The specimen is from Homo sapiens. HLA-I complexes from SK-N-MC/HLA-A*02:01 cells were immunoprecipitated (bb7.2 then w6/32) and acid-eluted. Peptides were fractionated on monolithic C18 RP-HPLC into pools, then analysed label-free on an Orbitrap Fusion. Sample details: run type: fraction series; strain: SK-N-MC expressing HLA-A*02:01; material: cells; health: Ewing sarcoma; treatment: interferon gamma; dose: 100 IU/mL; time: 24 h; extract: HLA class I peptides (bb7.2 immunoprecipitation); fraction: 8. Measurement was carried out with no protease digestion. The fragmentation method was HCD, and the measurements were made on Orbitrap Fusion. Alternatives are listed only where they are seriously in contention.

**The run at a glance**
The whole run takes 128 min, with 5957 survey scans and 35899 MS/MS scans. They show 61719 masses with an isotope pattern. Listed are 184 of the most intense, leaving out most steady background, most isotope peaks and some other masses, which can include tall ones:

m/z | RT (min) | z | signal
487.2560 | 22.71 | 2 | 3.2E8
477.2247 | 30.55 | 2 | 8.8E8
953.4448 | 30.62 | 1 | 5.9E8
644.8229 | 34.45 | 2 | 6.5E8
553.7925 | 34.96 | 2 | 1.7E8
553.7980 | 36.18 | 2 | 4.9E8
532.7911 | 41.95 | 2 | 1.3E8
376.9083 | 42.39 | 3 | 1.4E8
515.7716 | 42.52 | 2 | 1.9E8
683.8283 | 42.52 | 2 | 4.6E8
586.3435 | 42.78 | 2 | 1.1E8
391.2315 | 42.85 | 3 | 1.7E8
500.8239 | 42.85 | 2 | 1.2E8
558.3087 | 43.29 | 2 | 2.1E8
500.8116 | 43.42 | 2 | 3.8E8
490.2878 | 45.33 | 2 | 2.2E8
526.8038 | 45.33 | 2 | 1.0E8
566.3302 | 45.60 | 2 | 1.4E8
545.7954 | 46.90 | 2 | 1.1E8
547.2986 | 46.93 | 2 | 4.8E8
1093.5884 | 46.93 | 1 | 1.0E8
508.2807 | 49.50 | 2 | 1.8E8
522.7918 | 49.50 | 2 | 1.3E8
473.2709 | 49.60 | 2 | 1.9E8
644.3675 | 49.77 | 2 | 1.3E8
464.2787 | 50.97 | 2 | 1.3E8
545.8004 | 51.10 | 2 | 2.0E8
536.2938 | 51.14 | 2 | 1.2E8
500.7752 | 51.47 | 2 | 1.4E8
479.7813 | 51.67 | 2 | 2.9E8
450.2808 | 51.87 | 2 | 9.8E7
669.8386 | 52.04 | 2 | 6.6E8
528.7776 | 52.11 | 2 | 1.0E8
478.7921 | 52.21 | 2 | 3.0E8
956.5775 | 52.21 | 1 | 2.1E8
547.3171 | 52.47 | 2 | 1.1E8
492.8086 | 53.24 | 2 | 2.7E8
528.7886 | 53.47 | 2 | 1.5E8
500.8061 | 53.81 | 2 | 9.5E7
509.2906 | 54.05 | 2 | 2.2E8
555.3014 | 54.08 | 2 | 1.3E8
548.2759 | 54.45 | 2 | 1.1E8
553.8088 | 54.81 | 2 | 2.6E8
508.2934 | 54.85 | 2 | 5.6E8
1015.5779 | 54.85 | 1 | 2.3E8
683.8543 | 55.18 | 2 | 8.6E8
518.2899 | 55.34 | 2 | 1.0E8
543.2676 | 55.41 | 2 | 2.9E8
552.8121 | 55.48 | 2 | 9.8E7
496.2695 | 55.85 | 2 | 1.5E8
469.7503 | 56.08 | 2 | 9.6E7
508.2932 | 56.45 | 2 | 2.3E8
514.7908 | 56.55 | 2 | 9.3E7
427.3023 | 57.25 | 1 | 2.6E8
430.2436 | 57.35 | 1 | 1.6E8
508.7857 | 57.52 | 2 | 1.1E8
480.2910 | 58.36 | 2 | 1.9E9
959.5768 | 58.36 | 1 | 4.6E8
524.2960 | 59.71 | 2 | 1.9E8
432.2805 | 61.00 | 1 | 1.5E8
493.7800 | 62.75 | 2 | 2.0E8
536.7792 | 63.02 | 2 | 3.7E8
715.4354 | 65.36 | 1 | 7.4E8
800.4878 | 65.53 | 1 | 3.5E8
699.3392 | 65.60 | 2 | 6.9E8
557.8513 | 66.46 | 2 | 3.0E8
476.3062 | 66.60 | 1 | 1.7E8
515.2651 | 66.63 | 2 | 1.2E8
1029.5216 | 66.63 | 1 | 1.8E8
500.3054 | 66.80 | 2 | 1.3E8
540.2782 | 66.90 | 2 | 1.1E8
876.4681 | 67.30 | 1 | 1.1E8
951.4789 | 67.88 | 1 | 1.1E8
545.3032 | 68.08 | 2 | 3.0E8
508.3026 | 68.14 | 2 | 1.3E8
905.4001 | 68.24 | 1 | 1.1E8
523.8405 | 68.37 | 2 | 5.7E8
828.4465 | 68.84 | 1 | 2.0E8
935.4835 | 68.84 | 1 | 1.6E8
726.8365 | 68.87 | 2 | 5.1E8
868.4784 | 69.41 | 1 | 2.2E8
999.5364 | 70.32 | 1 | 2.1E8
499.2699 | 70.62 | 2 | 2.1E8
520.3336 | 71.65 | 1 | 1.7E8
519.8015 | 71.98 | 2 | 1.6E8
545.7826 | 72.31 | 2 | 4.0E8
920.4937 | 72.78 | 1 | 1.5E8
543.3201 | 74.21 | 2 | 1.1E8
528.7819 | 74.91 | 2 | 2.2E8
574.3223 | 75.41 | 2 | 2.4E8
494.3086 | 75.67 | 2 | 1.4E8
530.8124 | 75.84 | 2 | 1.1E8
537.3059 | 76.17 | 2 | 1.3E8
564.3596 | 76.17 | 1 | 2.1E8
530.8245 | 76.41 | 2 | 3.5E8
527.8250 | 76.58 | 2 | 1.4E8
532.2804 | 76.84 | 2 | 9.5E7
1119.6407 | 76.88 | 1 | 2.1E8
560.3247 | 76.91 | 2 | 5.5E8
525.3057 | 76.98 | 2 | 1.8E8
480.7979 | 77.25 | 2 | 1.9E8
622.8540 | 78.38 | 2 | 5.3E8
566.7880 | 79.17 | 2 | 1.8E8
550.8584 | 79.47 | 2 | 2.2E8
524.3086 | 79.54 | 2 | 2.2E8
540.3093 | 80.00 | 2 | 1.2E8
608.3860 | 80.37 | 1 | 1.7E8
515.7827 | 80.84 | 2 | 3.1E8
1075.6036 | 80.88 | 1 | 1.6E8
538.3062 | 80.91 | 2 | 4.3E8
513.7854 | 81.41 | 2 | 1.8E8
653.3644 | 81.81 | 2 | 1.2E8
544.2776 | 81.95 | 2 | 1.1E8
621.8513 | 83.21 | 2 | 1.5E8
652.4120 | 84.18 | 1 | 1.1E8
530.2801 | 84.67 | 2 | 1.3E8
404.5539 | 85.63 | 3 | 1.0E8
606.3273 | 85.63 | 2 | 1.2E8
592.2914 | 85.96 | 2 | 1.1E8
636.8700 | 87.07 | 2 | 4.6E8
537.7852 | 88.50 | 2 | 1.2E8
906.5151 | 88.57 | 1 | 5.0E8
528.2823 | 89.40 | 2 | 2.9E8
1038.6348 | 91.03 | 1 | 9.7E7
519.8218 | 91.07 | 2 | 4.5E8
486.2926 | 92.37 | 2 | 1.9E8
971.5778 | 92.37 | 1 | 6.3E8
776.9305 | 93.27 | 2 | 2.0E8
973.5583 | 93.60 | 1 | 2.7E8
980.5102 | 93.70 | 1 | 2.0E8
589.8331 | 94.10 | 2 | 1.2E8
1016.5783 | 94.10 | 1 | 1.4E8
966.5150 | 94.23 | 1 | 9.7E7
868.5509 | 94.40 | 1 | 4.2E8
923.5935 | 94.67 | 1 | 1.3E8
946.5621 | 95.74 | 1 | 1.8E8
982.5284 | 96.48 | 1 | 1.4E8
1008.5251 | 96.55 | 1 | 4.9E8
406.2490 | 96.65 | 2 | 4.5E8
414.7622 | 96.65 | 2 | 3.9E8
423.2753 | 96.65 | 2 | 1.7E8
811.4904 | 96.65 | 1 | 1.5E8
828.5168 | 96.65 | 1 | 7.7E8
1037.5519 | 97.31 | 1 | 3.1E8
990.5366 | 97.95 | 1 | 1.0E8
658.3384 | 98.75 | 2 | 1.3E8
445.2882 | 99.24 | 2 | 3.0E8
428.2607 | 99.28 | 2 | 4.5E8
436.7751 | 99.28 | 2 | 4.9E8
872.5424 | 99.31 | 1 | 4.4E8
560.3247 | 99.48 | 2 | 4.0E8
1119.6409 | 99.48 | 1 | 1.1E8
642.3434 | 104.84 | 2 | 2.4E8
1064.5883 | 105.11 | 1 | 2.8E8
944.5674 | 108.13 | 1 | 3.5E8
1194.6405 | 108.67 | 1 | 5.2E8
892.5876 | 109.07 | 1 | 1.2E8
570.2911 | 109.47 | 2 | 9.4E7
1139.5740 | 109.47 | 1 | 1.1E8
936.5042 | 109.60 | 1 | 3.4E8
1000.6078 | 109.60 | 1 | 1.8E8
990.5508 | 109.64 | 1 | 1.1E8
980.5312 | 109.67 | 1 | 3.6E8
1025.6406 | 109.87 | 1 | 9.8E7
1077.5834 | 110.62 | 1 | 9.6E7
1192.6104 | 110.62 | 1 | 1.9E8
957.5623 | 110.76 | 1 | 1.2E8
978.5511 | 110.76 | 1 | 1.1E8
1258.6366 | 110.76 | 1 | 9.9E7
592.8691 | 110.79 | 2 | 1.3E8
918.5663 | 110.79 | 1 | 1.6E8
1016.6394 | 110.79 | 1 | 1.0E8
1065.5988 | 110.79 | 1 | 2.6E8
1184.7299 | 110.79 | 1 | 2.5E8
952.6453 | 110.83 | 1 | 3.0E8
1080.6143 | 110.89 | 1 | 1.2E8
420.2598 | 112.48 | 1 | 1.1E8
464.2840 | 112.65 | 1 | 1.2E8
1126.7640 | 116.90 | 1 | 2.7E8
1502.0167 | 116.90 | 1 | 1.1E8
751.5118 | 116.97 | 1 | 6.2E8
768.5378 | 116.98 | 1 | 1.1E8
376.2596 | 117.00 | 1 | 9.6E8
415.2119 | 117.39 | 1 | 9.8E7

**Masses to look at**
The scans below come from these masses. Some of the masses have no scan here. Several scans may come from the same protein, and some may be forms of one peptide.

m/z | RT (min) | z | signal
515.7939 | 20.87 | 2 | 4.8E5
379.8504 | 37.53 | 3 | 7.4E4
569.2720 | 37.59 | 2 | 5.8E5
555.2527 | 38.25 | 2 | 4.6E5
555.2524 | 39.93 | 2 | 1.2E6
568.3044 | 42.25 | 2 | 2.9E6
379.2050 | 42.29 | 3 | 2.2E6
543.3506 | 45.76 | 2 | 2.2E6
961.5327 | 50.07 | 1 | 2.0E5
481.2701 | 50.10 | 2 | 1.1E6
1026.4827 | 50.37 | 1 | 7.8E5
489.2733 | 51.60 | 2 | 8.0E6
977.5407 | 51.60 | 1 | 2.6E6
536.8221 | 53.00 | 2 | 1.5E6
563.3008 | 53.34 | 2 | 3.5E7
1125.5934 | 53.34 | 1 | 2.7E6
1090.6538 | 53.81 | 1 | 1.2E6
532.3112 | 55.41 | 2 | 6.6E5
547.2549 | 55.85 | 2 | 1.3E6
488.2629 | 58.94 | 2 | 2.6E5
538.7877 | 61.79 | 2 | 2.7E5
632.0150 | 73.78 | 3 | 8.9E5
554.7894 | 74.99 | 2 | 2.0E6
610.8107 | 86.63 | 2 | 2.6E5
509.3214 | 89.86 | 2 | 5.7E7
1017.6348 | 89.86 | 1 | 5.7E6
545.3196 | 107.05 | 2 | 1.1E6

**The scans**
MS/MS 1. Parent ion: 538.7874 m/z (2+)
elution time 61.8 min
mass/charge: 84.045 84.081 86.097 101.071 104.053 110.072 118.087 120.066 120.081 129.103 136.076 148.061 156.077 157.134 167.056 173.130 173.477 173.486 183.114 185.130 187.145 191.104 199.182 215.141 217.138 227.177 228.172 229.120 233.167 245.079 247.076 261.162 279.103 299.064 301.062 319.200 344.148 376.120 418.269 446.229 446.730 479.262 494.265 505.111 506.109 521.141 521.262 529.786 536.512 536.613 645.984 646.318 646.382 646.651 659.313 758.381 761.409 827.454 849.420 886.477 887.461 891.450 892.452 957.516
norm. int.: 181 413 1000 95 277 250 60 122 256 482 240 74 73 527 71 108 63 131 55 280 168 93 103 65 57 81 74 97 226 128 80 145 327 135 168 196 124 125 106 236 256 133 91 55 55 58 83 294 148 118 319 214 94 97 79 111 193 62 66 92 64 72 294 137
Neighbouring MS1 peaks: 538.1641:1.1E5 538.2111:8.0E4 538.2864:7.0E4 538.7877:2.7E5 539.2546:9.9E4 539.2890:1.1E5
Possible identities:
1. ALMDEVVKAT - 99%
From: Phosphoglycerate kinase 1 (PGK1, P00558)
Explained peaks: 84.045 imm. E-H2O, 84.081 imm. K-NH3, 86.097 imm. L/I, 104.053 imm. M, 120.066 y1, 157.134 a2, 185.130 b2, 191.104 y2, 228.172 internal-VK, 229.120 internal-EV, 245.079 internal-DE, 247.076 internal-MD, 319.200 y3, 344.148 internal-DEV, 376.120 internal-MDE, 418.269 y4, 446.730 y8++, 479.262 b9++, 494.265 y9-H2O++, 529.786 precursor-H2O++, 646.382 y6, 659.313 b6, 758.381 b7, 761.409 y7, 886.477 b8, 892.452 y8, 957.516 b9

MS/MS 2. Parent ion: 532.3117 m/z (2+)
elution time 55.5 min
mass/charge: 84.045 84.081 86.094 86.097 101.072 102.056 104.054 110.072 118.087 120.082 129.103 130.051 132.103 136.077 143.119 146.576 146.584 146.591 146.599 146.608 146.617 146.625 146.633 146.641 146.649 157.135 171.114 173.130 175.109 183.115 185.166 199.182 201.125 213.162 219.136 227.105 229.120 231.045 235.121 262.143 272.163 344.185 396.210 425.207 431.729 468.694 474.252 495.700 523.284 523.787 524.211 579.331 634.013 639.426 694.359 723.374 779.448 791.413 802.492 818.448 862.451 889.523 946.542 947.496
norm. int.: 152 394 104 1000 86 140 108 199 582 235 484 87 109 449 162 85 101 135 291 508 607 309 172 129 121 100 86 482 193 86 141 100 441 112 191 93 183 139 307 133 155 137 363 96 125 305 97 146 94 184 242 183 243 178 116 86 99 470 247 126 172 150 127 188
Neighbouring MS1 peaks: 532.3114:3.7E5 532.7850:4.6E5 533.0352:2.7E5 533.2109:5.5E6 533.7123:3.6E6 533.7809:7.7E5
Possible identities:
1. KVIQGLYSGV - 99%
From: Ribonucleoside-diphosphate reductase large subunit (RRM1, P23921)
Explained peaks: 84.045 imm. Q-NH3, 84.081 imm. K-NH3, 86.097 imm. L/I, 101.072 imm. Q, 118.087 y1, 136.077 imm. Y, 175.109 y2, 262.143 y3, 425.207 y4, 639.426 b6, 723.374 y7, 802.492 b7, 818.448 y8-H2O, 889.523 b8, 946.542 b9

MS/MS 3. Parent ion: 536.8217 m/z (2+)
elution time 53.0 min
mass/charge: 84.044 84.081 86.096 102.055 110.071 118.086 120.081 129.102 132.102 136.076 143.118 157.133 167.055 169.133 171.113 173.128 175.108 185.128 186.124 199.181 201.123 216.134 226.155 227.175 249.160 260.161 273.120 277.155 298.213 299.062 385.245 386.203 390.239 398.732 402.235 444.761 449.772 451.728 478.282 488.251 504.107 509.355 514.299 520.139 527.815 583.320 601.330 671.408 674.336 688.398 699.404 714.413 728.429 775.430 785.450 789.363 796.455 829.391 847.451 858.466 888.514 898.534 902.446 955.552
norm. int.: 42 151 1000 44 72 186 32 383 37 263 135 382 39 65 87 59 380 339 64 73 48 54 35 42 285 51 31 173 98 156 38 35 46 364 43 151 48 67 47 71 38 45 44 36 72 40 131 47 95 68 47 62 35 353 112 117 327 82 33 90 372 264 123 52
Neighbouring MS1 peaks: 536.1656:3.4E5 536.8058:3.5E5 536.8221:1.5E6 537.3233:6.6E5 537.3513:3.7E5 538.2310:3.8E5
Possible identities:
1. ALISKSAGGIGV - 99%
From: Ribonucleoside-diphosphate reductase large subunit (RRM1, P23921)
Explained peaks: 84.081 imm. K-NH3, 86.096 imm. L/I, 118.086 y1, 143.118 internal-GI-CO, 157.133 a2, 171.113 internal-GI, 173.128 internal-IS-CO, 175.108 y2, 185.128 b2, 199.181 internal-LI-CO, 201.123 internal-IS, 216.134 internal-SK, 227.175 internal-LI, 273.120 internal-SAGG, 298.213 b3, 385.245 b4, 402.235 y5, 444.761 y10++, 449.772 b10++, 478.282 b11++, 527.815 precursor-H2O++, 671.408 b7, 688.398 y8, 728.429 b8, 775.430 y9, 785.450 b9, 888.514 y10, 898.534 b10, 955.552 b11

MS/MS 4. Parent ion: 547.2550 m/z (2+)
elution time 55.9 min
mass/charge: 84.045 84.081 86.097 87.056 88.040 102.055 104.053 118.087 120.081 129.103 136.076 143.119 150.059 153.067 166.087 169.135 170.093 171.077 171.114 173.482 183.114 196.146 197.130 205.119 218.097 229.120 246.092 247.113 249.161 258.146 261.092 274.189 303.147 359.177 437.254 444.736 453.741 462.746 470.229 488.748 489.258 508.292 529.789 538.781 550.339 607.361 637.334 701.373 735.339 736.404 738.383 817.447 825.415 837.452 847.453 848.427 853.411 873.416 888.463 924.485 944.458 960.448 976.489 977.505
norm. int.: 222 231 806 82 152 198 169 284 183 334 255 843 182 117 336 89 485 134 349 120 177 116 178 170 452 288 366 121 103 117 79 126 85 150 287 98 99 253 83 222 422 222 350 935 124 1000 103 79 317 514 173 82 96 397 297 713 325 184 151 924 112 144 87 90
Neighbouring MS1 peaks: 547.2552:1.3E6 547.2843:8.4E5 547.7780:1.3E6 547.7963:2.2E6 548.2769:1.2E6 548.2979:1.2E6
Possible identities:
1. NMLDKVNEM - 99%
From: Phosphoglycerate kinase 1 (PGK1, P00558) (or a close relative)
Explained peaks: 84.045 imm. E-H2O, 84.081 imm. K-NH3, 86.097 imm. L/I, 87.056 a1, 88.040 imm. D, 102.055 imm. E, 104.053 imm. M, 150.059 y1, 218.097 a2, 246.092 b2, 261.092 y2-H2O, 359.177 b3, 701.373 b6, 735.339 y6, 848.427 y7, 944.458 b8
Further peaks fit a co-eluting peptide: GLESTGIYRV (2+), giving 118.087 y1, 171.114 b2, 274.189 y2, 437.254 y3, 550.339 y4, 607.361 y5, 924.485 y8

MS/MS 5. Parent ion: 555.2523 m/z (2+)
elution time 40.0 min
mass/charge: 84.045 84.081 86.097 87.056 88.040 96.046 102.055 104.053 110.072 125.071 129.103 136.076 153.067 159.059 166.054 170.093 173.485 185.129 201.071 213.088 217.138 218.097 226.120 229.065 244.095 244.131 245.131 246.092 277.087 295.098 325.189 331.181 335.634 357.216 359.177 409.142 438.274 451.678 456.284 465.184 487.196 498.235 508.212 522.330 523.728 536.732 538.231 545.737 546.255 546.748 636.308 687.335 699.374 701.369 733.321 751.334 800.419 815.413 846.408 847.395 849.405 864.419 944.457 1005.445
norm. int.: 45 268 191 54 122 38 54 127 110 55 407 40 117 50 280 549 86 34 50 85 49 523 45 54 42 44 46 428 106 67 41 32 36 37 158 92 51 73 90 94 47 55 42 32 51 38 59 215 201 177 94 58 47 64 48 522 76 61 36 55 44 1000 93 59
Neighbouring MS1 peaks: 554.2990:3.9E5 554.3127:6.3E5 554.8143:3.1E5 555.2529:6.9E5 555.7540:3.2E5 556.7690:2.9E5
Compared with scan 4, the neutral mass is about 15.99 Da heavier. The peaks in common include scan 4's b2, b3, b6 and b8. Shifted by that mass: scan 4's y1 to 166.054, y6 to 751.334, y7 to 864.419.
Possible identities:
1. NMLDKVNEM[Oxidation] - 99%
From: Phosphoglycerate kinase 1 (PGK1, P00558) (or a close relative)
Explained peaks: 84.045 imm. E-H2O, 84.081 imm. K-NH3, 86.097 imm. L/I, 87.056 a1, 88.040 imm. D, 102.055 imm. E, 104.053 imm. M, 166.054 y1, 217.138 internal-ML-CO, 218.097 a2, 229.065 b2-NH3, 244.095 internal-NE, 244.131 internal-DK, 245.131 internal-ML, 246.092 b2, 277.087 y2-H2O, 295.098 y2, 331.181 a3, 357.216 internal-LDK, 359.177 b3, 409.142 y3, 456.284 internal-LDKV, 498.235 y8++, 508.212 y4, 546.255 precursor-H2O++, 546.748 precursor-NH3++, 636.308 y5, 687.335 y6-CH4SO, 701.369 b6, 733.321 y6-H2O, 751.334 y6, 800.419 y7-CH4SO, 815.413 b7, 846.408 y7-H2O, 847.395 y7-NH3, 864.419 y7, 944.457 b8

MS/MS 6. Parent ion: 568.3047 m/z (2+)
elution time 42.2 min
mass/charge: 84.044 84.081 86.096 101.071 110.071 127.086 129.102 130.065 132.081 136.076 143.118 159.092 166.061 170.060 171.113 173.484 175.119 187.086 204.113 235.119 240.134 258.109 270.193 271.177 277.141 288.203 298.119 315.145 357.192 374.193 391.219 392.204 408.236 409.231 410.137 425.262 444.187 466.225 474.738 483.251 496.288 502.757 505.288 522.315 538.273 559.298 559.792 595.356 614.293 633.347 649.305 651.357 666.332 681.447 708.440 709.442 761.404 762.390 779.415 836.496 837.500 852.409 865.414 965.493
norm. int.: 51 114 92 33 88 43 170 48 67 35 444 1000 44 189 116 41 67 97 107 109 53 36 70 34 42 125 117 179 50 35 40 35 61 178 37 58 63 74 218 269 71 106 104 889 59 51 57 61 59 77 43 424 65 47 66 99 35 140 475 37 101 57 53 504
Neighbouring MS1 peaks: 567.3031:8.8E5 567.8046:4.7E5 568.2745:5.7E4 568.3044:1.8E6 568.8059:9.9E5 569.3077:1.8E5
Possible identities:
1. AVWQEPHRL - 99%
From: Zinc finger protein 324A (ZNF324, O75467)
Explained peaks: 84.044 imm. E-H2O, 86.096 imm. L/I, 101.071 imm. Q, 110.071 imm. H, 143.118 a2, 159.092 imm. W, 171.113 b2, 235.119 internal-PH, 258.109 internal-QE, 270.193 y2-H2O, 271.177 y2-NH3, 288.203 y2, 315.145 internal-WQ, 357.192 b3, 391.219 internal-PHR, 408.236 y3-NH3, 425.262 y3, 444.187 internal-WQE, 474.738 y7-NH3++, 483.251 y7++, 502.757 b8++, 505.288 y4-NH3, 522.315 y4, 559.298 precursor-H2O++, 559.792 precursor-NH3++, 614.293 b5, 633.347 y5-H2O, 651.357 y5, 761.404 y6-H2O, 762.390 y6-NH3, 779.415 y6, 965.493 y7

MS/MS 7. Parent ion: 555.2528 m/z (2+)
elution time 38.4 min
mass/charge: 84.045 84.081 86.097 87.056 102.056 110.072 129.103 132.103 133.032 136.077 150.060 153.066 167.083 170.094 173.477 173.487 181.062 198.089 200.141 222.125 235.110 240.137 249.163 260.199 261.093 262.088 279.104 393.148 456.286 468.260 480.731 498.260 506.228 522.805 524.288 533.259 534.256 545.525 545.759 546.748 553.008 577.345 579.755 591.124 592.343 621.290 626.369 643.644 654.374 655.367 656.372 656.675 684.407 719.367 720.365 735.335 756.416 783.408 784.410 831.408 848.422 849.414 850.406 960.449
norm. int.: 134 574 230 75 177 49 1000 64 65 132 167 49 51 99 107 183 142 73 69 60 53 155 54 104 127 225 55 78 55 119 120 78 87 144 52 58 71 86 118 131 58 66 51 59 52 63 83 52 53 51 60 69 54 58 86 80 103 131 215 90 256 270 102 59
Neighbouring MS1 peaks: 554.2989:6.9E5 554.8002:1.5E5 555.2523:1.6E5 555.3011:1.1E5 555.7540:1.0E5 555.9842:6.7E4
Compared with scan 4, this peptide measures about 16.00 Da heavier. Shared peaks include that scan's y1, y6 and y7. Moved by the same mass: scan 4's b2 to 262.088, b8 to 960.449.
Possible identities:
1. NM[Oxidation]LDKVNEM - 99%
From: Phosphoglycerate kinase 1 (PGK1, P00558) (or a close relative)
Explained peaks: 84.045 imm. E-H2O, 84.081 imm. K-NH3, 86.097 imm. L/I, 87.056 a1, 102.056 imm. E, 150.060 y1, 198.089 b2-CH4SO, 261.093 y2-H2O, 262.088 b2, 279.104 y2, 393.148 y3, 456.286 internal-LDKV, 480.731 b8++, 546.748 precursor-NH3++, 735.335 y6, 831.408 b7, 848.422 y7, 960.449 b8

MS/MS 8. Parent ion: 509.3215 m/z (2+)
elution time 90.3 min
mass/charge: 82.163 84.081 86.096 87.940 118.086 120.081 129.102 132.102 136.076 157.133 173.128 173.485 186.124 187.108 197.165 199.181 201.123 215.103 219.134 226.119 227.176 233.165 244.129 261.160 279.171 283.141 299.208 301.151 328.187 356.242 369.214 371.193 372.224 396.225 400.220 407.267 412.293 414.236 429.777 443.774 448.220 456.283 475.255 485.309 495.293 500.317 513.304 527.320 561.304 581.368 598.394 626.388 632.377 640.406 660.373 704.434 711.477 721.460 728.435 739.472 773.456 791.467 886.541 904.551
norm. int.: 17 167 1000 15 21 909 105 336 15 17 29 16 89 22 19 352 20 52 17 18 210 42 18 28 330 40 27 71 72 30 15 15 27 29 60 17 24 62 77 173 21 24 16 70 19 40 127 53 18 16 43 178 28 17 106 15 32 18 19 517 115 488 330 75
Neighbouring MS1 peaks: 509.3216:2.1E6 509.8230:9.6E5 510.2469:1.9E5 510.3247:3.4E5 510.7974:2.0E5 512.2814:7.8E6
Possible identities:
1. LLGKDVLFL - 98%
From: Phosphoglycerate kinase 1 (PGK1, P00558) (or a close relative)
Explained peaks: 84.081 imm. K-NH3, 86.096 imm. L/I, 120.081 imm. F, 132.102 y1, 186.124 internal-GK, 187.108 internal-DV-CO, 199.181 a2, 215.103 internal-DV, 227.176 b2, 244.129 internal-KD, 261.160 y2-H2O, 279.171 y2, 299.208 internal-LGK, 301.151 internal-GKD, 328.187 internal-DVL, 400.220 internal-GKDV, 412.293 b4, 414.236 internal-LGKD, 443.774 b8++, 456.283 internal-KDVL, 475.255 internal-DVLF, 500.317 precursor-H2O++, 527.320 b5, 598.394 a6, 626.388 b6, 711.477 a7, 721.460 b7-H2O, 739.472 b7, 773.456 y7-H2O, 791.467 y7, 886.541 b8, 904.551 y8

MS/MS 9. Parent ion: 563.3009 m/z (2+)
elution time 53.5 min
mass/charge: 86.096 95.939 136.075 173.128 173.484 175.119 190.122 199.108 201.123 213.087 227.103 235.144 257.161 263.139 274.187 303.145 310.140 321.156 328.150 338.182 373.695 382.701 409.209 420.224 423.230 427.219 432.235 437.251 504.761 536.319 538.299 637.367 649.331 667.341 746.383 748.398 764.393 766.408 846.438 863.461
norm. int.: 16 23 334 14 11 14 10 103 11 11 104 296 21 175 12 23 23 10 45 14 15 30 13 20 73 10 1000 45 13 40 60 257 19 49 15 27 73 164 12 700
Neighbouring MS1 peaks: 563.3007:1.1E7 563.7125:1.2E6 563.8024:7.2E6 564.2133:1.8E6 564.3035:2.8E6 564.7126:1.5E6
Possible identities:
1. YVPETVYRV - 99%
From: Glycogen synthase kinase-3 beta (GSK3B, P49841) (or a close relative)
Explained peaks: 136.075 imm. Y, 173.128 internal-TV-CO, 199.108 internal-PE-CO, 201.123 internal-TV, 227.103 internal-PE, 235.144 a2, 257.161 y2-NH3, 263.139 b2, 274.187 y2, 310.140 internal-PET-H2O, 328.150 internal-PET, 420.224 y3-NH3, 423.230 y7-H2O++, 427.219 internal-VPET, 432.235 y7++, 437.251 y3, 504.761 b8++, 536.319 y4, 637.367 y5, 746.383 internal-PETVYR, 748.398 y6-H2O, 766.408 y6, 846.438 y7-NH3, 863.461 y7

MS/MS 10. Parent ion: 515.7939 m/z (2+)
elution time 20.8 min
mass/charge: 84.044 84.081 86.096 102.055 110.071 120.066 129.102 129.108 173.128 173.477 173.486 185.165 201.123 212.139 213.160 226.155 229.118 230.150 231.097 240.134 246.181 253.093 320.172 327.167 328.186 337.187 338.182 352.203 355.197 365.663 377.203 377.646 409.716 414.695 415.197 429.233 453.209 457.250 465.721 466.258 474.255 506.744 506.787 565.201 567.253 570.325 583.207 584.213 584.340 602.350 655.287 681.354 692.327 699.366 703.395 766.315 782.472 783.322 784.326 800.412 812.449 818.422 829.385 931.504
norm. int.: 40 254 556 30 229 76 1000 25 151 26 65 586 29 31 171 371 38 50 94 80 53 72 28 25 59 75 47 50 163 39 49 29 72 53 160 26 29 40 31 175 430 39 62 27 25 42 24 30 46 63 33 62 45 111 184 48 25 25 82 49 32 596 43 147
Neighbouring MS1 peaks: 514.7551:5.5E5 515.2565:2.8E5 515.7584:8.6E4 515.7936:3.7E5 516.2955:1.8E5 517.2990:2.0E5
Possible identities:
1. VLDTKPKET - 99%
From: Chloride channel CLIC-like protein 1 (CLCC1, Q96S66)
Explained peaks: 84.044 imm. E-H2O, 84.081 imm. K-NH3, 86.096 imm. L/I, 102.055 y1-H2O, 120.066 y1, 185.165 a2, 212.139 internal-TK-H2O, 213.160 b2, 226.155 internal-KP, 229.118 y4-NH3++, 230.150 internal-TK, 231.097 y2-H2O, 328.186 b3, 337.187 internal-PKE-H2O, 352.203 y6++, 355.197 internal-PKE, 377.203 y3, 409.716 y7++, 429.233 b4, 457.250 y8-H2O++, 466.258 y8++, 474.255 y4, 506.787 precursor-H2O++, 584.340 y5-H2O, 602.350 y5, 703.395 y6, 782.472 b7, 800.412 y7-H2O, 818.422 y7, 931.504 y8
Further peaks fit a co-eluting peptide: SLHDNSEKV (2+), giving 201.123 b2, 246.181 y2, 338.182 b3, 453.209 b4, 567.253 b5, 783.322 b7

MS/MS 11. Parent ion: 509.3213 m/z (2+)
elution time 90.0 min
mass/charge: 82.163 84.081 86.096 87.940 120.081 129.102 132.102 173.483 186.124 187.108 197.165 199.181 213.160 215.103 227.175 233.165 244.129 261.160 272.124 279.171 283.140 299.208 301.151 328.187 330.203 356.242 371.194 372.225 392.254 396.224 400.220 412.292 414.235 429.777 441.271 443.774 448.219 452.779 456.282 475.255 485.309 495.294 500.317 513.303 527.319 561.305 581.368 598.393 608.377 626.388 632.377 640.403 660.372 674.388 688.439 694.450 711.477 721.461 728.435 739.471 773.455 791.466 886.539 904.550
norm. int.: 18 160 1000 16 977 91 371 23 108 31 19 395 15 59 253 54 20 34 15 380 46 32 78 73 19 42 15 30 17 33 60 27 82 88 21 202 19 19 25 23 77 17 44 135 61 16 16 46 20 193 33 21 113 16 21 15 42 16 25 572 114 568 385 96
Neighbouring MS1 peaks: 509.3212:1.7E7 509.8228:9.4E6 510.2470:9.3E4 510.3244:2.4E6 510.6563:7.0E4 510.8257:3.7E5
Same precursor as scan 8 and at about the same time. Shared peaks include that scan's b6, b7, b8, b8++, y1, y2, y7 and y8.
Possible identities:
1. LLGKDVLFL - 98%
From: Phosphoglycerate kinase 1 (PGK1, P00558) (or a close relative)
Explained peaks: 84.081 imm. K-NH3, 86.096 imm. L/I, 120.081 imm. F, 132.102 y1, 186.124 internal-GK, 187.108 internal-DV-CO, 199.181 a2, 213.160 internal-VL, 215.103 internal-DV, 227.175 b2, 244.129 internal-KD, 261.160 y2-H2O, 279.171 y2, 299.208 internal-LGK, 301.151 internal-GKD, 328.187 internal-DVL, 392.254 y3, 400.220 internal-GKDV, 412.292 b4, 414.235 internal-LGKD, 443.774 b8++, 452.779 y8++, 456.282 internal-KDVL, 475.255 internal-DVLF, 500.317 precursor-H2O++, 527.319 b5, 598.393 a6, 608.377 b6-H2O, 626.388 b6, 711.477 a7, 721.461 b7-H2O, 739.471 b7, 773.455 y7-H2O, 791.466 y7, 886.539 b8, 904.550 y8

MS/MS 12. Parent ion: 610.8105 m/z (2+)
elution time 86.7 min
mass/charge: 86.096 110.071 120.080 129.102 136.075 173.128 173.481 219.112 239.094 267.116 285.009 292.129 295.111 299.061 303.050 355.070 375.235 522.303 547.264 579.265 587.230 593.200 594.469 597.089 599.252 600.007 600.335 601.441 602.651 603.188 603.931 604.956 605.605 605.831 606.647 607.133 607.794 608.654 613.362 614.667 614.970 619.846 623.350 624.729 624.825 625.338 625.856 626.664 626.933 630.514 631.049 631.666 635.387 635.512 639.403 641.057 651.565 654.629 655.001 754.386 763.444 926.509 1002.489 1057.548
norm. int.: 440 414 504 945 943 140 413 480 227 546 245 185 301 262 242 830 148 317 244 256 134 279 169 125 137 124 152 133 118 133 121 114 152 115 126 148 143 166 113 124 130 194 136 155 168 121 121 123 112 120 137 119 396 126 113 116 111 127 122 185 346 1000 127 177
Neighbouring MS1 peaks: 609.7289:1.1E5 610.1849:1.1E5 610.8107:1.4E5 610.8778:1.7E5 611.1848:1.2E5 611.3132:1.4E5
Possible identities:
1. YMYQLFRSL - 99%
From: Glycogen synthase kinase-3 beta (GSK3B, P49841) (or a close relative)
Explained peaks: 86.096 imm. L/I, 120.080 imm. F, 136.075 imm. Y, 267.116 a2, 295.111 b2, 375.235 y3, 522.303 y4, 635.387 y5, 763.444 y6, 926.509 y7, 1002.489 b7, 1057.548 y8

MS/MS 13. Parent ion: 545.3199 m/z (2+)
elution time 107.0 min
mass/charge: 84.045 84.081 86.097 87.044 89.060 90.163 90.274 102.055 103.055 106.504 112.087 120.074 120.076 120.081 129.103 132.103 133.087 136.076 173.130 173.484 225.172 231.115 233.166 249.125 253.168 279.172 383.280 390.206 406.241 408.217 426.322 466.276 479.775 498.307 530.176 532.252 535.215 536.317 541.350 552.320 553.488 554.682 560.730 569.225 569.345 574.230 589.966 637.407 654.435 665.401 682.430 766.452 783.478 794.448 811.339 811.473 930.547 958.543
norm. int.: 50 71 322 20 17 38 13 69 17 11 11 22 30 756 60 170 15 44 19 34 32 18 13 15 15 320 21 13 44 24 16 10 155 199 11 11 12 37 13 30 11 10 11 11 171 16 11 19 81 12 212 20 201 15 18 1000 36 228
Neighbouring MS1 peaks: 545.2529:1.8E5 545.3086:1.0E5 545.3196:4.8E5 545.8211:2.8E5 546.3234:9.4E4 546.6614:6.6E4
Possible identities:
1. RLLDALEFL - 99%
From: Serine/threonine-protein kinase VRK3 (VRK3, Q8IV63)
Explained peaks: 84.045 imm. E-H2O, 86.097 imm. L/I, 102.055 imm. E, 112.087 imm. R-NH3, 120.081 imm. F, 132.103 y1, 253.168 b2-NH3, 279.172 y2, 383.280 b3, 390.206 y3-H2O, 406.241 b7++, 408.217 y3, 479.775 b8++, 498.307 b4, 536.317 precursor-H2O++, 541.350 a5, 552.320 b5-NH3, 569.345 b5, 654.435 a6, 665.401 b6-NH3, 682.430 b6, 783.478 a7, 794.448 b7-NH3, 811.473 b7, 930.547 a8, 958.543 b8

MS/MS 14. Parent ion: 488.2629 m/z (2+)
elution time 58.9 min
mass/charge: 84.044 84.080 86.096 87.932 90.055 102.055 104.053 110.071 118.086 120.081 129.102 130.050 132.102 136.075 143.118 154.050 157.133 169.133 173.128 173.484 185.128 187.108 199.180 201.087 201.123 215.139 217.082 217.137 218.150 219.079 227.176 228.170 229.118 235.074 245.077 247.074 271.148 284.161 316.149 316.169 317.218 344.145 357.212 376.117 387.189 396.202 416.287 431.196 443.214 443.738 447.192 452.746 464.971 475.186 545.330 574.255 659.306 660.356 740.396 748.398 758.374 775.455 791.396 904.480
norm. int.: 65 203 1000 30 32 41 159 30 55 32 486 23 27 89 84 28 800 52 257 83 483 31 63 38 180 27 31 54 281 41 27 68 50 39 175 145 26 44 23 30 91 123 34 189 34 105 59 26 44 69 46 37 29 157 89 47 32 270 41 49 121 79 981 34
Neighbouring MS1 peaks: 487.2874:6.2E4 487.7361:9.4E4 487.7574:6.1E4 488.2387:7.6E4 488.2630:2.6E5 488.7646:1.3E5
Against scan 1, this peptide measures about 101.05 Da lighter. The peaks in common include scan 1's b2, b6 and b7. Moved by the same mass: that scan's y2 to 90.055 (y1 here), y3 to 218.150 (y2 here), y4 to 317.218 (y3 here), y6 to 545.330 (y5 here), y7 to 660.356 (y6 here).
Possible identities:
1. ALMDEVVKA - 99%
From: Phosphoglycerate kinase 1 (PGK1, P00558)
Explained peaks: 84.044 imm. E-H2O, 84.080 imm. K-NH3, 86.096 imm. L/I, 90.055 y1, 102.055 imm. E, 104.053 imm. M, 157.133 a2, 185.128 b2, 201.123 y2-NH3, 217.082 internal-DE-CO, 218.150 y2, 219.079 internal-MD-CO, 228.170 internal-VK, 229.118 internal-EV, 245.077 internal-DE, 247.074 internal-MD, 316.169 b3, 317.218 y3, 344.145 internal-DEV, 376.117 internal-MDE, 396.202 y7++, 416.287 y4, 431.196 b4, 443.214 internal-DEVV, 443.738 b8++, 452.746 y8++, 475.186 internal-MDEV, 545.330 y5, 659.306 b6, 660.356 y6, 758.374 b7, 791.396 y7, 904.480 y8

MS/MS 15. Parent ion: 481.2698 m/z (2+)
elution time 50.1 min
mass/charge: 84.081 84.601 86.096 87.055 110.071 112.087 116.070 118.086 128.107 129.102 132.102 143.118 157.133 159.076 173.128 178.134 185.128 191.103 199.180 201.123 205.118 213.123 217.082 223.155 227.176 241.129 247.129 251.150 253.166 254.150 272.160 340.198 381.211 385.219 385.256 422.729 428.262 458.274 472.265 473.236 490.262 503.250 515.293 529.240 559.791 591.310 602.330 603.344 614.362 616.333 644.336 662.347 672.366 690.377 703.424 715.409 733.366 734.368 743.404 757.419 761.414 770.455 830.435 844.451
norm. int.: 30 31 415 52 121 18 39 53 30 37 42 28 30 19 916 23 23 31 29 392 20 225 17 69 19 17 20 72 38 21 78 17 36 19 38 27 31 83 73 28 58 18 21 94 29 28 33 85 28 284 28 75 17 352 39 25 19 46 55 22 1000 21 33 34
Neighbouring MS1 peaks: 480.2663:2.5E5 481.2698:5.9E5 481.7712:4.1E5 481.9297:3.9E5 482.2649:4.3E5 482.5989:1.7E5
Possible identities:
1. SLASLRESV - 99%
From: Kelch-like protein 26 (KLHL26, Q53HC5)
Explained peaks: 86.096 imm. L/I, 112.087 imm. R-NH3, 118.086 y1, 157.133 internal-LA-CO, 159.076 internal-AS, 173.128 a2, 185.128 internal-LA, 201.123 b2, 205.118 y2, 217.082 internal-ES, 254.150 b3-H2O, 272.160 b3, 381.211 y7++, 422.729 b8++, 428.262 internal-ASLR, 472.265 precursor-H2O++, 473.236 y4-NH3, 490.262 y4, 603.344 y5, 672.366 y6-H2O, 690.377 y6, 743.404 y7-H2O, 757.419 b7, 761.414 y7, 844.451 b8

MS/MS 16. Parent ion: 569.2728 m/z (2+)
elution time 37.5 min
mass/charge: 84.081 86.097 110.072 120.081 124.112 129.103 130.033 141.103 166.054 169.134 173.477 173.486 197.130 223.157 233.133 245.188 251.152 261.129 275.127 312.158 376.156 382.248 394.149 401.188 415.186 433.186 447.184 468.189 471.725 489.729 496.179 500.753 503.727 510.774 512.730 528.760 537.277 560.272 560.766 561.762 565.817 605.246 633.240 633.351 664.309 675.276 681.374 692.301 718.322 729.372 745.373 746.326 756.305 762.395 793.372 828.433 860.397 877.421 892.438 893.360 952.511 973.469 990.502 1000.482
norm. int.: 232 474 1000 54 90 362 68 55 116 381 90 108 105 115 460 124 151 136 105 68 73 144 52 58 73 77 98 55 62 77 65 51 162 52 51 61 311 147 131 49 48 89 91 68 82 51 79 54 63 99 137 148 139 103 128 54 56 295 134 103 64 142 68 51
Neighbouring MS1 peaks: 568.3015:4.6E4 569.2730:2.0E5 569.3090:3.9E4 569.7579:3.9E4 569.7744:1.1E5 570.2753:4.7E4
Possible identities:
1. M[Oxidation]LDENHHLI - 99%
From: Calcium-responsive transactivator (SS18L1, O75177)
Explained peaks: 86.097 imm. L/I, 110.072 imm. H, 197.130 b2-CH4SO, 223.157 internal-HL-CO, 233.133 a2, 245.188 y2, 251.152 internal-HL, 261.129 b2, 275.127 internal-HH, 312.158 b3-CH4SO, 376.156 b3, 382.248 y3, 447.184 b7++, 496.179 internal-DENH, 503.727 b8++, 537.277 precursor-CH4SO++, 560.272 precursor-H2O++, 560.766 precursor-NH3++, 633.351 y5, 692.301 b6-CH4SO, 745.373 y6-NH3, 756.305 b6, 762.395 y6, 860.397 y7-NH3, 877.421 y7, 893.360 b7, 990.502 y8

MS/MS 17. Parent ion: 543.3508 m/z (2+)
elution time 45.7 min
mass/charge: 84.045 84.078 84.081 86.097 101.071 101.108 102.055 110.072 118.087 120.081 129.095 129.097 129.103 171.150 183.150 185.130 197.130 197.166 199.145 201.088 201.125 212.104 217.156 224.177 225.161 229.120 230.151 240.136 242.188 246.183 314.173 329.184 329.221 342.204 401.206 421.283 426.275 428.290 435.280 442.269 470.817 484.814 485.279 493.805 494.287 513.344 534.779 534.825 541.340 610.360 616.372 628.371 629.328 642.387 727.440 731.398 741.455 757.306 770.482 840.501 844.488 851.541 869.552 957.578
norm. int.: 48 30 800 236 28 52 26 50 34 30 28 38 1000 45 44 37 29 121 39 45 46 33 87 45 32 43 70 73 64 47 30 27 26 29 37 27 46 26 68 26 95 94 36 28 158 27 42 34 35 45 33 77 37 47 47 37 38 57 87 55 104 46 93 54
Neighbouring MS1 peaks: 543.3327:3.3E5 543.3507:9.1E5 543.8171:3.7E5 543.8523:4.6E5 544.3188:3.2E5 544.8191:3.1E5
Possible identities:
1. KLAEVTKVVV - 99%
From: Ribonucleoside-diphosphate reductase large subunit (RRM1, P23921)
Explained peaks: 84.045 imm. E-H2O, 84.081 imm. K-NH3, 86.097 imm. L/I, 101.108 a1, 102.055 imm. E, 118.087 y1, 199.145 y2-H2O, 217.156 y2, 224.177 b2-H2O, 225.161 b2-NH3, 242.188 b2, 314.173 internal-LAE, 329.221 internal-VTK, 401.206 internal-AEVT, 426.275 b8-H2O++, 428.290 internal-VTKV, 435.280 b8++, 442.269 b4, 484.814 b9++, 513.344 a5, 541.340 b5, 642.387 b6, 770.482 b7, 851.541 b8-H2O, 869.552 b8

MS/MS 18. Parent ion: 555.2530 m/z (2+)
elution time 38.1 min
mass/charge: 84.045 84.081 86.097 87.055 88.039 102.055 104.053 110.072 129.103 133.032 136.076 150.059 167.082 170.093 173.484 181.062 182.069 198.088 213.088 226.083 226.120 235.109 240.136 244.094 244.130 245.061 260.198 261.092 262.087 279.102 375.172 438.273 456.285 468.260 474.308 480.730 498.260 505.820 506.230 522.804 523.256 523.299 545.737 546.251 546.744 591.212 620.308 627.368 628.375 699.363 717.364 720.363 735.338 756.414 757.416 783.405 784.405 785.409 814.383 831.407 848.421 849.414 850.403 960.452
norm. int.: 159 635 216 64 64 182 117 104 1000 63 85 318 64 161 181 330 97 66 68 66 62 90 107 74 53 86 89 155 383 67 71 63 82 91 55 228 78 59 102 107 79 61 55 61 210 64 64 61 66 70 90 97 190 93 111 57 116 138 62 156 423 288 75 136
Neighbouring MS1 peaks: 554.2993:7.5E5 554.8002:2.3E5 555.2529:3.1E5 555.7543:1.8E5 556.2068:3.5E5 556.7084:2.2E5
The same precursor as scan 7 and at about the same time. Shared peaks include that scan's b2, b7, b8, b8++, y1, y2, y6 and y7.
Possible identities:
1. NM[Oxidation]LDKVNEM - 99%
From: Phosphoglycerate kinase 1 (PGK1, P00558) (or a close relative)
Explained peaks: 84.045 imm. E-H2O, 84.081 imm. K-NH3, 86.097 imm. L/I, 87.055 a1, 88.039 imm. D, 102.055 imm. E, 104.053 imm. M, 150.059 y1, 198.088 b2-CH4SO, 245.061 b2-NH3, 261.092 y2-H2O, 262.087 b2, 279.102 y2, 375.172 b3, 456.285 internal-LDKV, 480.730 b8++, 523.256 precursor-CH4SO++, 546.251 precursor-H2O++, 546.744 precursor-NH3++, 620.308 y5, 717.364 b6, 735.338 y6, 814.383 b7-NH3, 831.407 b7, 848.421 y7, 960.452 b8

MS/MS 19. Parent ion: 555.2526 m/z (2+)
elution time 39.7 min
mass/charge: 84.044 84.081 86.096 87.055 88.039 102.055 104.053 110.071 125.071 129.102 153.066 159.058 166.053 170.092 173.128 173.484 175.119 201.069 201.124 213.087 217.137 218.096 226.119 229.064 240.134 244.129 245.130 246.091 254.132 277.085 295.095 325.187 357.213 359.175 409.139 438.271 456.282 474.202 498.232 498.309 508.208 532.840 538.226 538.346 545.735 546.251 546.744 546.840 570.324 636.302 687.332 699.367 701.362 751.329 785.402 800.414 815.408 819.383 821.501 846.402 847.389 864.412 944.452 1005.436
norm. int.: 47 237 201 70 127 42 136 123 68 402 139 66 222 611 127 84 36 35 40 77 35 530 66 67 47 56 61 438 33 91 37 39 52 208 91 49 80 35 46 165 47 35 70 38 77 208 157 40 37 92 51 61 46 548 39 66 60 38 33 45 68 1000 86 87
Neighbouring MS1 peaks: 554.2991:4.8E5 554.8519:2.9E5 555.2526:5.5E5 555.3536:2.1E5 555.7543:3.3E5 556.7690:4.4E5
Same precursor as scan 5 and at about the same time. Shared peaks include that scan's y1, y2, y3, y4, y5, y6, y7 and y8++.
Possible identities:
1. NMLDKVNEM[Oxidation] - 99%
From: Phosphoglycerate kinase 1 (PGK1, P00558) (or a close relative)
Explained peaks: 84.044 imm. E-H2O, 84.081 imm. K-NH3, 86.096 imm. L/I, 87.055 a1, 88.039 imm. D, 102.055 imm. E, 104.053 imm. M, 166.053 y1, 217.137 internal-ML-CO, 218.096 a2, 229.064 b2-NH3, 244.129 internal-DK, 245.130 internal-ML, 246.091 b2, 277.085 y2-H2O, 295.095 y2, 357.213 internal-LDK, 359.175 b3, 409.139 y3, 456.282 internal-LDKV, 474.202 b4, 498.232 y8++, 508.208 y4, 546.251 precursor-H2O++, 546.744 precursor-NH3++, 636.302 y5, 687.332 y6-CH4SO, 701.362 b6, 751.329 y6, 800.414 y7-CH4SO, 815.408 b7, 846.402 y7-H2O, 847.389 y7-NH3, 864.412 y7, 944.452 b8

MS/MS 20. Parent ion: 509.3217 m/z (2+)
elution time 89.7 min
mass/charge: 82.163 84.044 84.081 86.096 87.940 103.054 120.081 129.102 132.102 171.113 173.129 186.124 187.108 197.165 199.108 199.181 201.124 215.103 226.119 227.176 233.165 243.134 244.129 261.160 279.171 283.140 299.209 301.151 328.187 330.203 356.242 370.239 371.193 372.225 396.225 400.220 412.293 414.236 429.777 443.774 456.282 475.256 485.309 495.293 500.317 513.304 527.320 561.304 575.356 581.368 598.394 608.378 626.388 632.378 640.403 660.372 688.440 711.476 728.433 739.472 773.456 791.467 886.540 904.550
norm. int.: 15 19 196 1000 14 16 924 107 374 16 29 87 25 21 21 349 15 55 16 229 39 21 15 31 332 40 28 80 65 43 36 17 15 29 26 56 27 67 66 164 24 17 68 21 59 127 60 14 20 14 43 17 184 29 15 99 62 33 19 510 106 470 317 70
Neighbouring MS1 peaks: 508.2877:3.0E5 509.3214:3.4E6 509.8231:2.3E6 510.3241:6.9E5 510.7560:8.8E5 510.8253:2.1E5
Same precursor as scan 8. The peaks in common include that scan's b6, b7, b8, b8++, y1, y2, y7 and y8.
Possible identities:
1. LLGKDVLFL - 98%
From: Phosphoglycerate kinase 1 (PGK1, P00558) (or a close relative)
Explained peaks: 84.081 imm. K-NH3, 86.096 imm. L/I, 120.081 imm. F, 132.102 y1, 171.113 internal-LG, 186.124 internal-GK, 187.108 internal-DV-CO, 199.181 a2, 215.103 internal-DV, 227.176 b2, 244.129 internal-KD, 261.160 y2-H2O, 279.171 y2, 299.209 internal-LGK, 301.151 internal-GKD, 328.187 internal-DVL, 370.239 b7++, 400.220 internal-GKDV, 412.293 b4, 414.236 internal-LGKD, 443.774 b8++, 456.282 internal-KDVL, 475.256 internal-DVLF, 500.317 precursor-H2O++, 527.320 b5, 598.394 a6, 608.378 b6-H2O, 626.388 b6, 711.476 a7, 739.472 b7, 773.456 y7-H2O, 791.467 y7, 886.540 b8, 904.550 y8

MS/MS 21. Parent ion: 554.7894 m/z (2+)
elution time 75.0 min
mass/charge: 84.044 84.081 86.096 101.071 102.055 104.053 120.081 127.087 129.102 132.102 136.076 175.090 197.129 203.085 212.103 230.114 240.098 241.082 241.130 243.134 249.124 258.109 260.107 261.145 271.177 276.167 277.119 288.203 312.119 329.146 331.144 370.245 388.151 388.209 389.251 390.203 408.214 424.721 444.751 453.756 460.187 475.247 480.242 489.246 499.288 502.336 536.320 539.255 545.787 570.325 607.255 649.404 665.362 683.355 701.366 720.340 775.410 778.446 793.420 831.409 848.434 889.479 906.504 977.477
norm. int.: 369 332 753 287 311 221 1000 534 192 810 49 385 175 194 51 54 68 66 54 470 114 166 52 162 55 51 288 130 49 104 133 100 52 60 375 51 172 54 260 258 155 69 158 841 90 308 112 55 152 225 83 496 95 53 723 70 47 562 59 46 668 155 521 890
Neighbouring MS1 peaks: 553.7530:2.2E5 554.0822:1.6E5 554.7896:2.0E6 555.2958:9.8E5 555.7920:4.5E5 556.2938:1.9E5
Possible identities:
1. KLQEAMFEL - 99%
From: Ephexin-1 (NGEF, Q8N5V2)
Explained peaks: 84.044 imm. E-H2O, 84.081 imm. K-NH3, 86.096 imm. L/I, 101.071 imm. Q, 102.055 imm. E, 104.053 imm. M, 120.081 imm. F, 132.102 y1, 230.114 internal-QE-CO, 240.098 internal-QE-H2O, 243.134 y2-H2O, 249.124 internal-FE-CO, 258.109 internal-QE, 261.145 y2, 277.119 internal-FE, 329.146 internal-QEA, 370.245 b3, 390.203 y3-H2O, 408.214 y3, 424.721 b7++, 489.246 b8++, 499.288 b4, 539.255 y4, 545.787 precursor-H2O++, 570.325 b5, 683.355 b6-H2O, 701.366 b6, 831.409 b7-NH3, 848.434 b7, 977.477 b8
Further peaks fit a co-eluting peptide: AMQEFLTRL (2+), giving 203.085 b2, 288.203 y2, 331.144 b3, 389.251 y3, 460.187 b4, 502.336 y4, 607.255 b5, 649.404 y5, 720.340 b6, 778.446 y6, 906.504 y7

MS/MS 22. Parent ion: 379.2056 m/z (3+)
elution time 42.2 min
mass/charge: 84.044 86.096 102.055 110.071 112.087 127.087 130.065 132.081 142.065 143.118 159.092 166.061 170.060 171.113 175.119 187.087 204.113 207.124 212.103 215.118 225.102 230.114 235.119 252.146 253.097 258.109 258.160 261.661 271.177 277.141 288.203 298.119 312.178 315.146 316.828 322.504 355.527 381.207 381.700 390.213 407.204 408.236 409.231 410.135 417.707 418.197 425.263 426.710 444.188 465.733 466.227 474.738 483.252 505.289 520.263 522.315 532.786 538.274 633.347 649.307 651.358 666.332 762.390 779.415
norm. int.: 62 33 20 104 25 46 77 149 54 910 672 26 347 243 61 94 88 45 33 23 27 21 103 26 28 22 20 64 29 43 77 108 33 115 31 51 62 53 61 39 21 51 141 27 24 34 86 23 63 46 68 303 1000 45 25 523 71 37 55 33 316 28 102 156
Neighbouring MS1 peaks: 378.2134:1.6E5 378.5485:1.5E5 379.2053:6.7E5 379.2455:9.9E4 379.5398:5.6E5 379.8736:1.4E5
Same neutral mass as scan 6, at another charge and at about the same time. Shared peaks include scan 6's b2, y2, y3, y4, y5, y6 and y7++.
Possible identities:
1. AVWQEPHRL - 99%
From: Zinc finger protein 324A (ZNF324, O75467)
Explained peaks: 84.044 imm. E-H2O, 86.096 imm. L/I, 102.055 imm. E, 110.071 imm. H, 112.087 imm. R-NH3, 143.118 a2, 159.092 imm. W, 171.113 b2, 207.124 internal-PH-CO, 230.114 internal-QE-CO, 235.119 internal-PH, 258.109 internal-QE, 261.661 y4++, 271.177 y2-NH3, 288.203 y2, 315.146 internal-WQ, 322.504 y7+++, 355.527 y8+++, 381.207 y6-H2O++, 381.700 y6-NH3++, 390.213 y6++, 408.236 y3-NH3, 425.263 y3, 444.188 internal-WQE, 474.738 y7-NH3++, 483.252 y7++, 505.289 y4-NH3, 520.263 internal-EPHR, 522.315 y4, 532.786 y8++, 633.347 y5-H2O, 651.358 y5, 762.390 y6-NH3, 779.415 y6

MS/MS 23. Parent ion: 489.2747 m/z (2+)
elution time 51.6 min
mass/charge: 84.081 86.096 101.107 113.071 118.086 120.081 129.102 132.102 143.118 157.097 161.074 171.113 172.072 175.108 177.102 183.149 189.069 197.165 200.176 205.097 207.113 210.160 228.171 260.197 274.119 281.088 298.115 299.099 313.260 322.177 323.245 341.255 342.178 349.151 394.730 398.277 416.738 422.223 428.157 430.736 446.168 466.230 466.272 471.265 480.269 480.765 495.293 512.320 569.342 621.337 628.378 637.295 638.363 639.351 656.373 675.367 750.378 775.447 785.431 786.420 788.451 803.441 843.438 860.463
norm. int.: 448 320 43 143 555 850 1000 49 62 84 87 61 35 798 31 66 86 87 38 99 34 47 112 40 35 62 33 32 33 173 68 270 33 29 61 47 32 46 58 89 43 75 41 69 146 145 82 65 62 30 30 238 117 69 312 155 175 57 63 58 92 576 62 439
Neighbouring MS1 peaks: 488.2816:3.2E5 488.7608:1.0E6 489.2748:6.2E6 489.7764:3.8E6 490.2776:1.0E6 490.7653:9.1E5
Possible identities:
1. KVIGNGSFGV - 99%
From: Glycogen synthase kinase-3 beta (GSK3B, P49841) (or a close relative)
Explained peaks: 84.081 imm. K-NH3, 86.096 imm. L/I, 101.107 a1, 118.086 y1, 120.081 imm. F, 143.118 internal-IG-CO, 157.097 y2-H2O, 171.113 internal-IG, 172.072 internal-GN, 175.108 y2, 177.102 internal-FG-CO, 200.176 a2, 205.097 internal-FG, 210.160 b2-H2O, 228.171 b2, 313.260 a3, 322.177 y3, 323.245 b3-H2O, 341.255 b3, 342.178 internal-IGNG, 349.151 internal-GSFG, 398.277 b4, 422.223 b9-NH3++, 430.736 b9++, 466.230 y5, 480.269 precursor-H2O++, 480.765 precursor-NH3++, 495.293 b5-NH3, 512.320 b5, 569.342 b6, 628.378 a7, 637.295 y7, 638.363 b7-H2O, 639.351 b7-NH3, 656.373 b7, 750.378 y8, 775.447 a8, 785.431 b8-H2O, 786.420 b8-NH3, 803.441 b8, 843.438 b9-NH3, 860.463 b9

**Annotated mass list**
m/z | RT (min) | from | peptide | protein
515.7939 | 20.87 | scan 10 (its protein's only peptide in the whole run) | VLDTKPKET | CLCC1 (rests on one peptide)
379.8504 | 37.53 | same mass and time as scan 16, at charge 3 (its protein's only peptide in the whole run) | M[Oxidation]LDENHHLI | SS18L1 (rests on one peptide)
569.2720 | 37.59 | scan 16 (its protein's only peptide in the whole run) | M[Oxidation]LDENHHLI | SS18L1 (rests on one peptide)
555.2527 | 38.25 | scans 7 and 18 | NM[Oxidation]LDKVNEM | PGK1 (or a close relative)
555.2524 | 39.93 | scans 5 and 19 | NMLDKVNEM[Oxidation] | PGK1 (or a close relative)
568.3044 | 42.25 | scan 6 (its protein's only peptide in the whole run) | AVWQEPHRL | ZNF324 (rests on one peptide)
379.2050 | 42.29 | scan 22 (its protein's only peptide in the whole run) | AVWQEPHRL | ZNF324 (rests on one peptide)
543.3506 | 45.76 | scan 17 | KLAEVTKVVV | RRM1
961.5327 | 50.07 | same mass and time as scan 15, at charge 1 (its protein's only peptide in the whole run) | SLASLRESV | KLHL26 (rests on one peptide)
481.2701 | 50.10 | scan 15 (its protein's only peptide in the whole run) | SLASLRESV | KLHL26 (rests on one peptide)
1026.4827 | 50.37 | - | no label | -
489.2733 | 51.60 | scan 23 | KVIGNGSFGV | GSK3B (or a close relative)
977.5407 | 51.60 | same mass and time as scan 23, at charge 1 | KVIGNGSFGV | GSK3B (or a close relative)
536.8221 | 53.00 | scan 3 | ALISKSAGGIGV | RRM1
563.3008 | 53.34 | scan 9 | YVPETVYRV | GSK3B (or a close relative)
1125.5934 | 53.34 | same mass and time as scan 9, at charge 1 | YVPETVYRV | GSK3B (or a close relative)
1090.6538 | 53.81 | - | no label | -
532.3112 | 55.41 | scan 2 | KVIQGLYSGV | RRM1
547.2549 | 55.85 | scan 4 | NMLDKVNEM | PGK1 (or a close relative)
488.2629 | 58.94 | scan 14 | ALMDEVVKA | PGK1
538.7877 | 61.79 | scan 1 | ALMDEVVKAT | PGK1
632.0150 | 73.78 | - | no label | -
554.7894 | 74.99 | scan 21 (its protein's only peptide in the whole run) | KLQEAMFEL | NGEF (rests on one peptide)
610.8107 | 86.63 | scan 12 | YMYQLFRSL | GSK3B (or a close relative)
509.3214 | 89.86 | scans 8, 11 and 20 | LLGKDVLFL | PGK1 (or a close relative)
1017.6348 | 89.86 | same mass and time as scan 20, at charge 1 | LLGKDVLFL | PGK1 (or a close relative)
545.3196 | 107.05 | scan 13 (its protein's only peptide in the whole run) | RLLDALEFL | VRK3 (rests on one peptide)

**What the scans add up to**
- Scans 1, 4, 5, 7, 8, 11, 14, 18, 19 and 20: 4 peptides of Phosphoglycerate kinase 1 (PGK1, P00558). These scans cover residues 88-96, 226-234 and 354-363 of its 417 residues. 2 of the peptides could also come from a close relative.
- Scans 2, 3 and 17: 3 peptides of Ribonucleoside-diphosphate reductase large subunit (RRM1, P23921). These scans cover residues 42-51, 239-250 and 465-474 of its 792 residues.
- Scans 9, 12 and 23: 3 peptides of Glycogen synthase kinase-3 beta (GSK3B, P49841). These scans cover residues 60-69, 134-142 and 161-169 of its 420 residues. Each could also come from a close relative.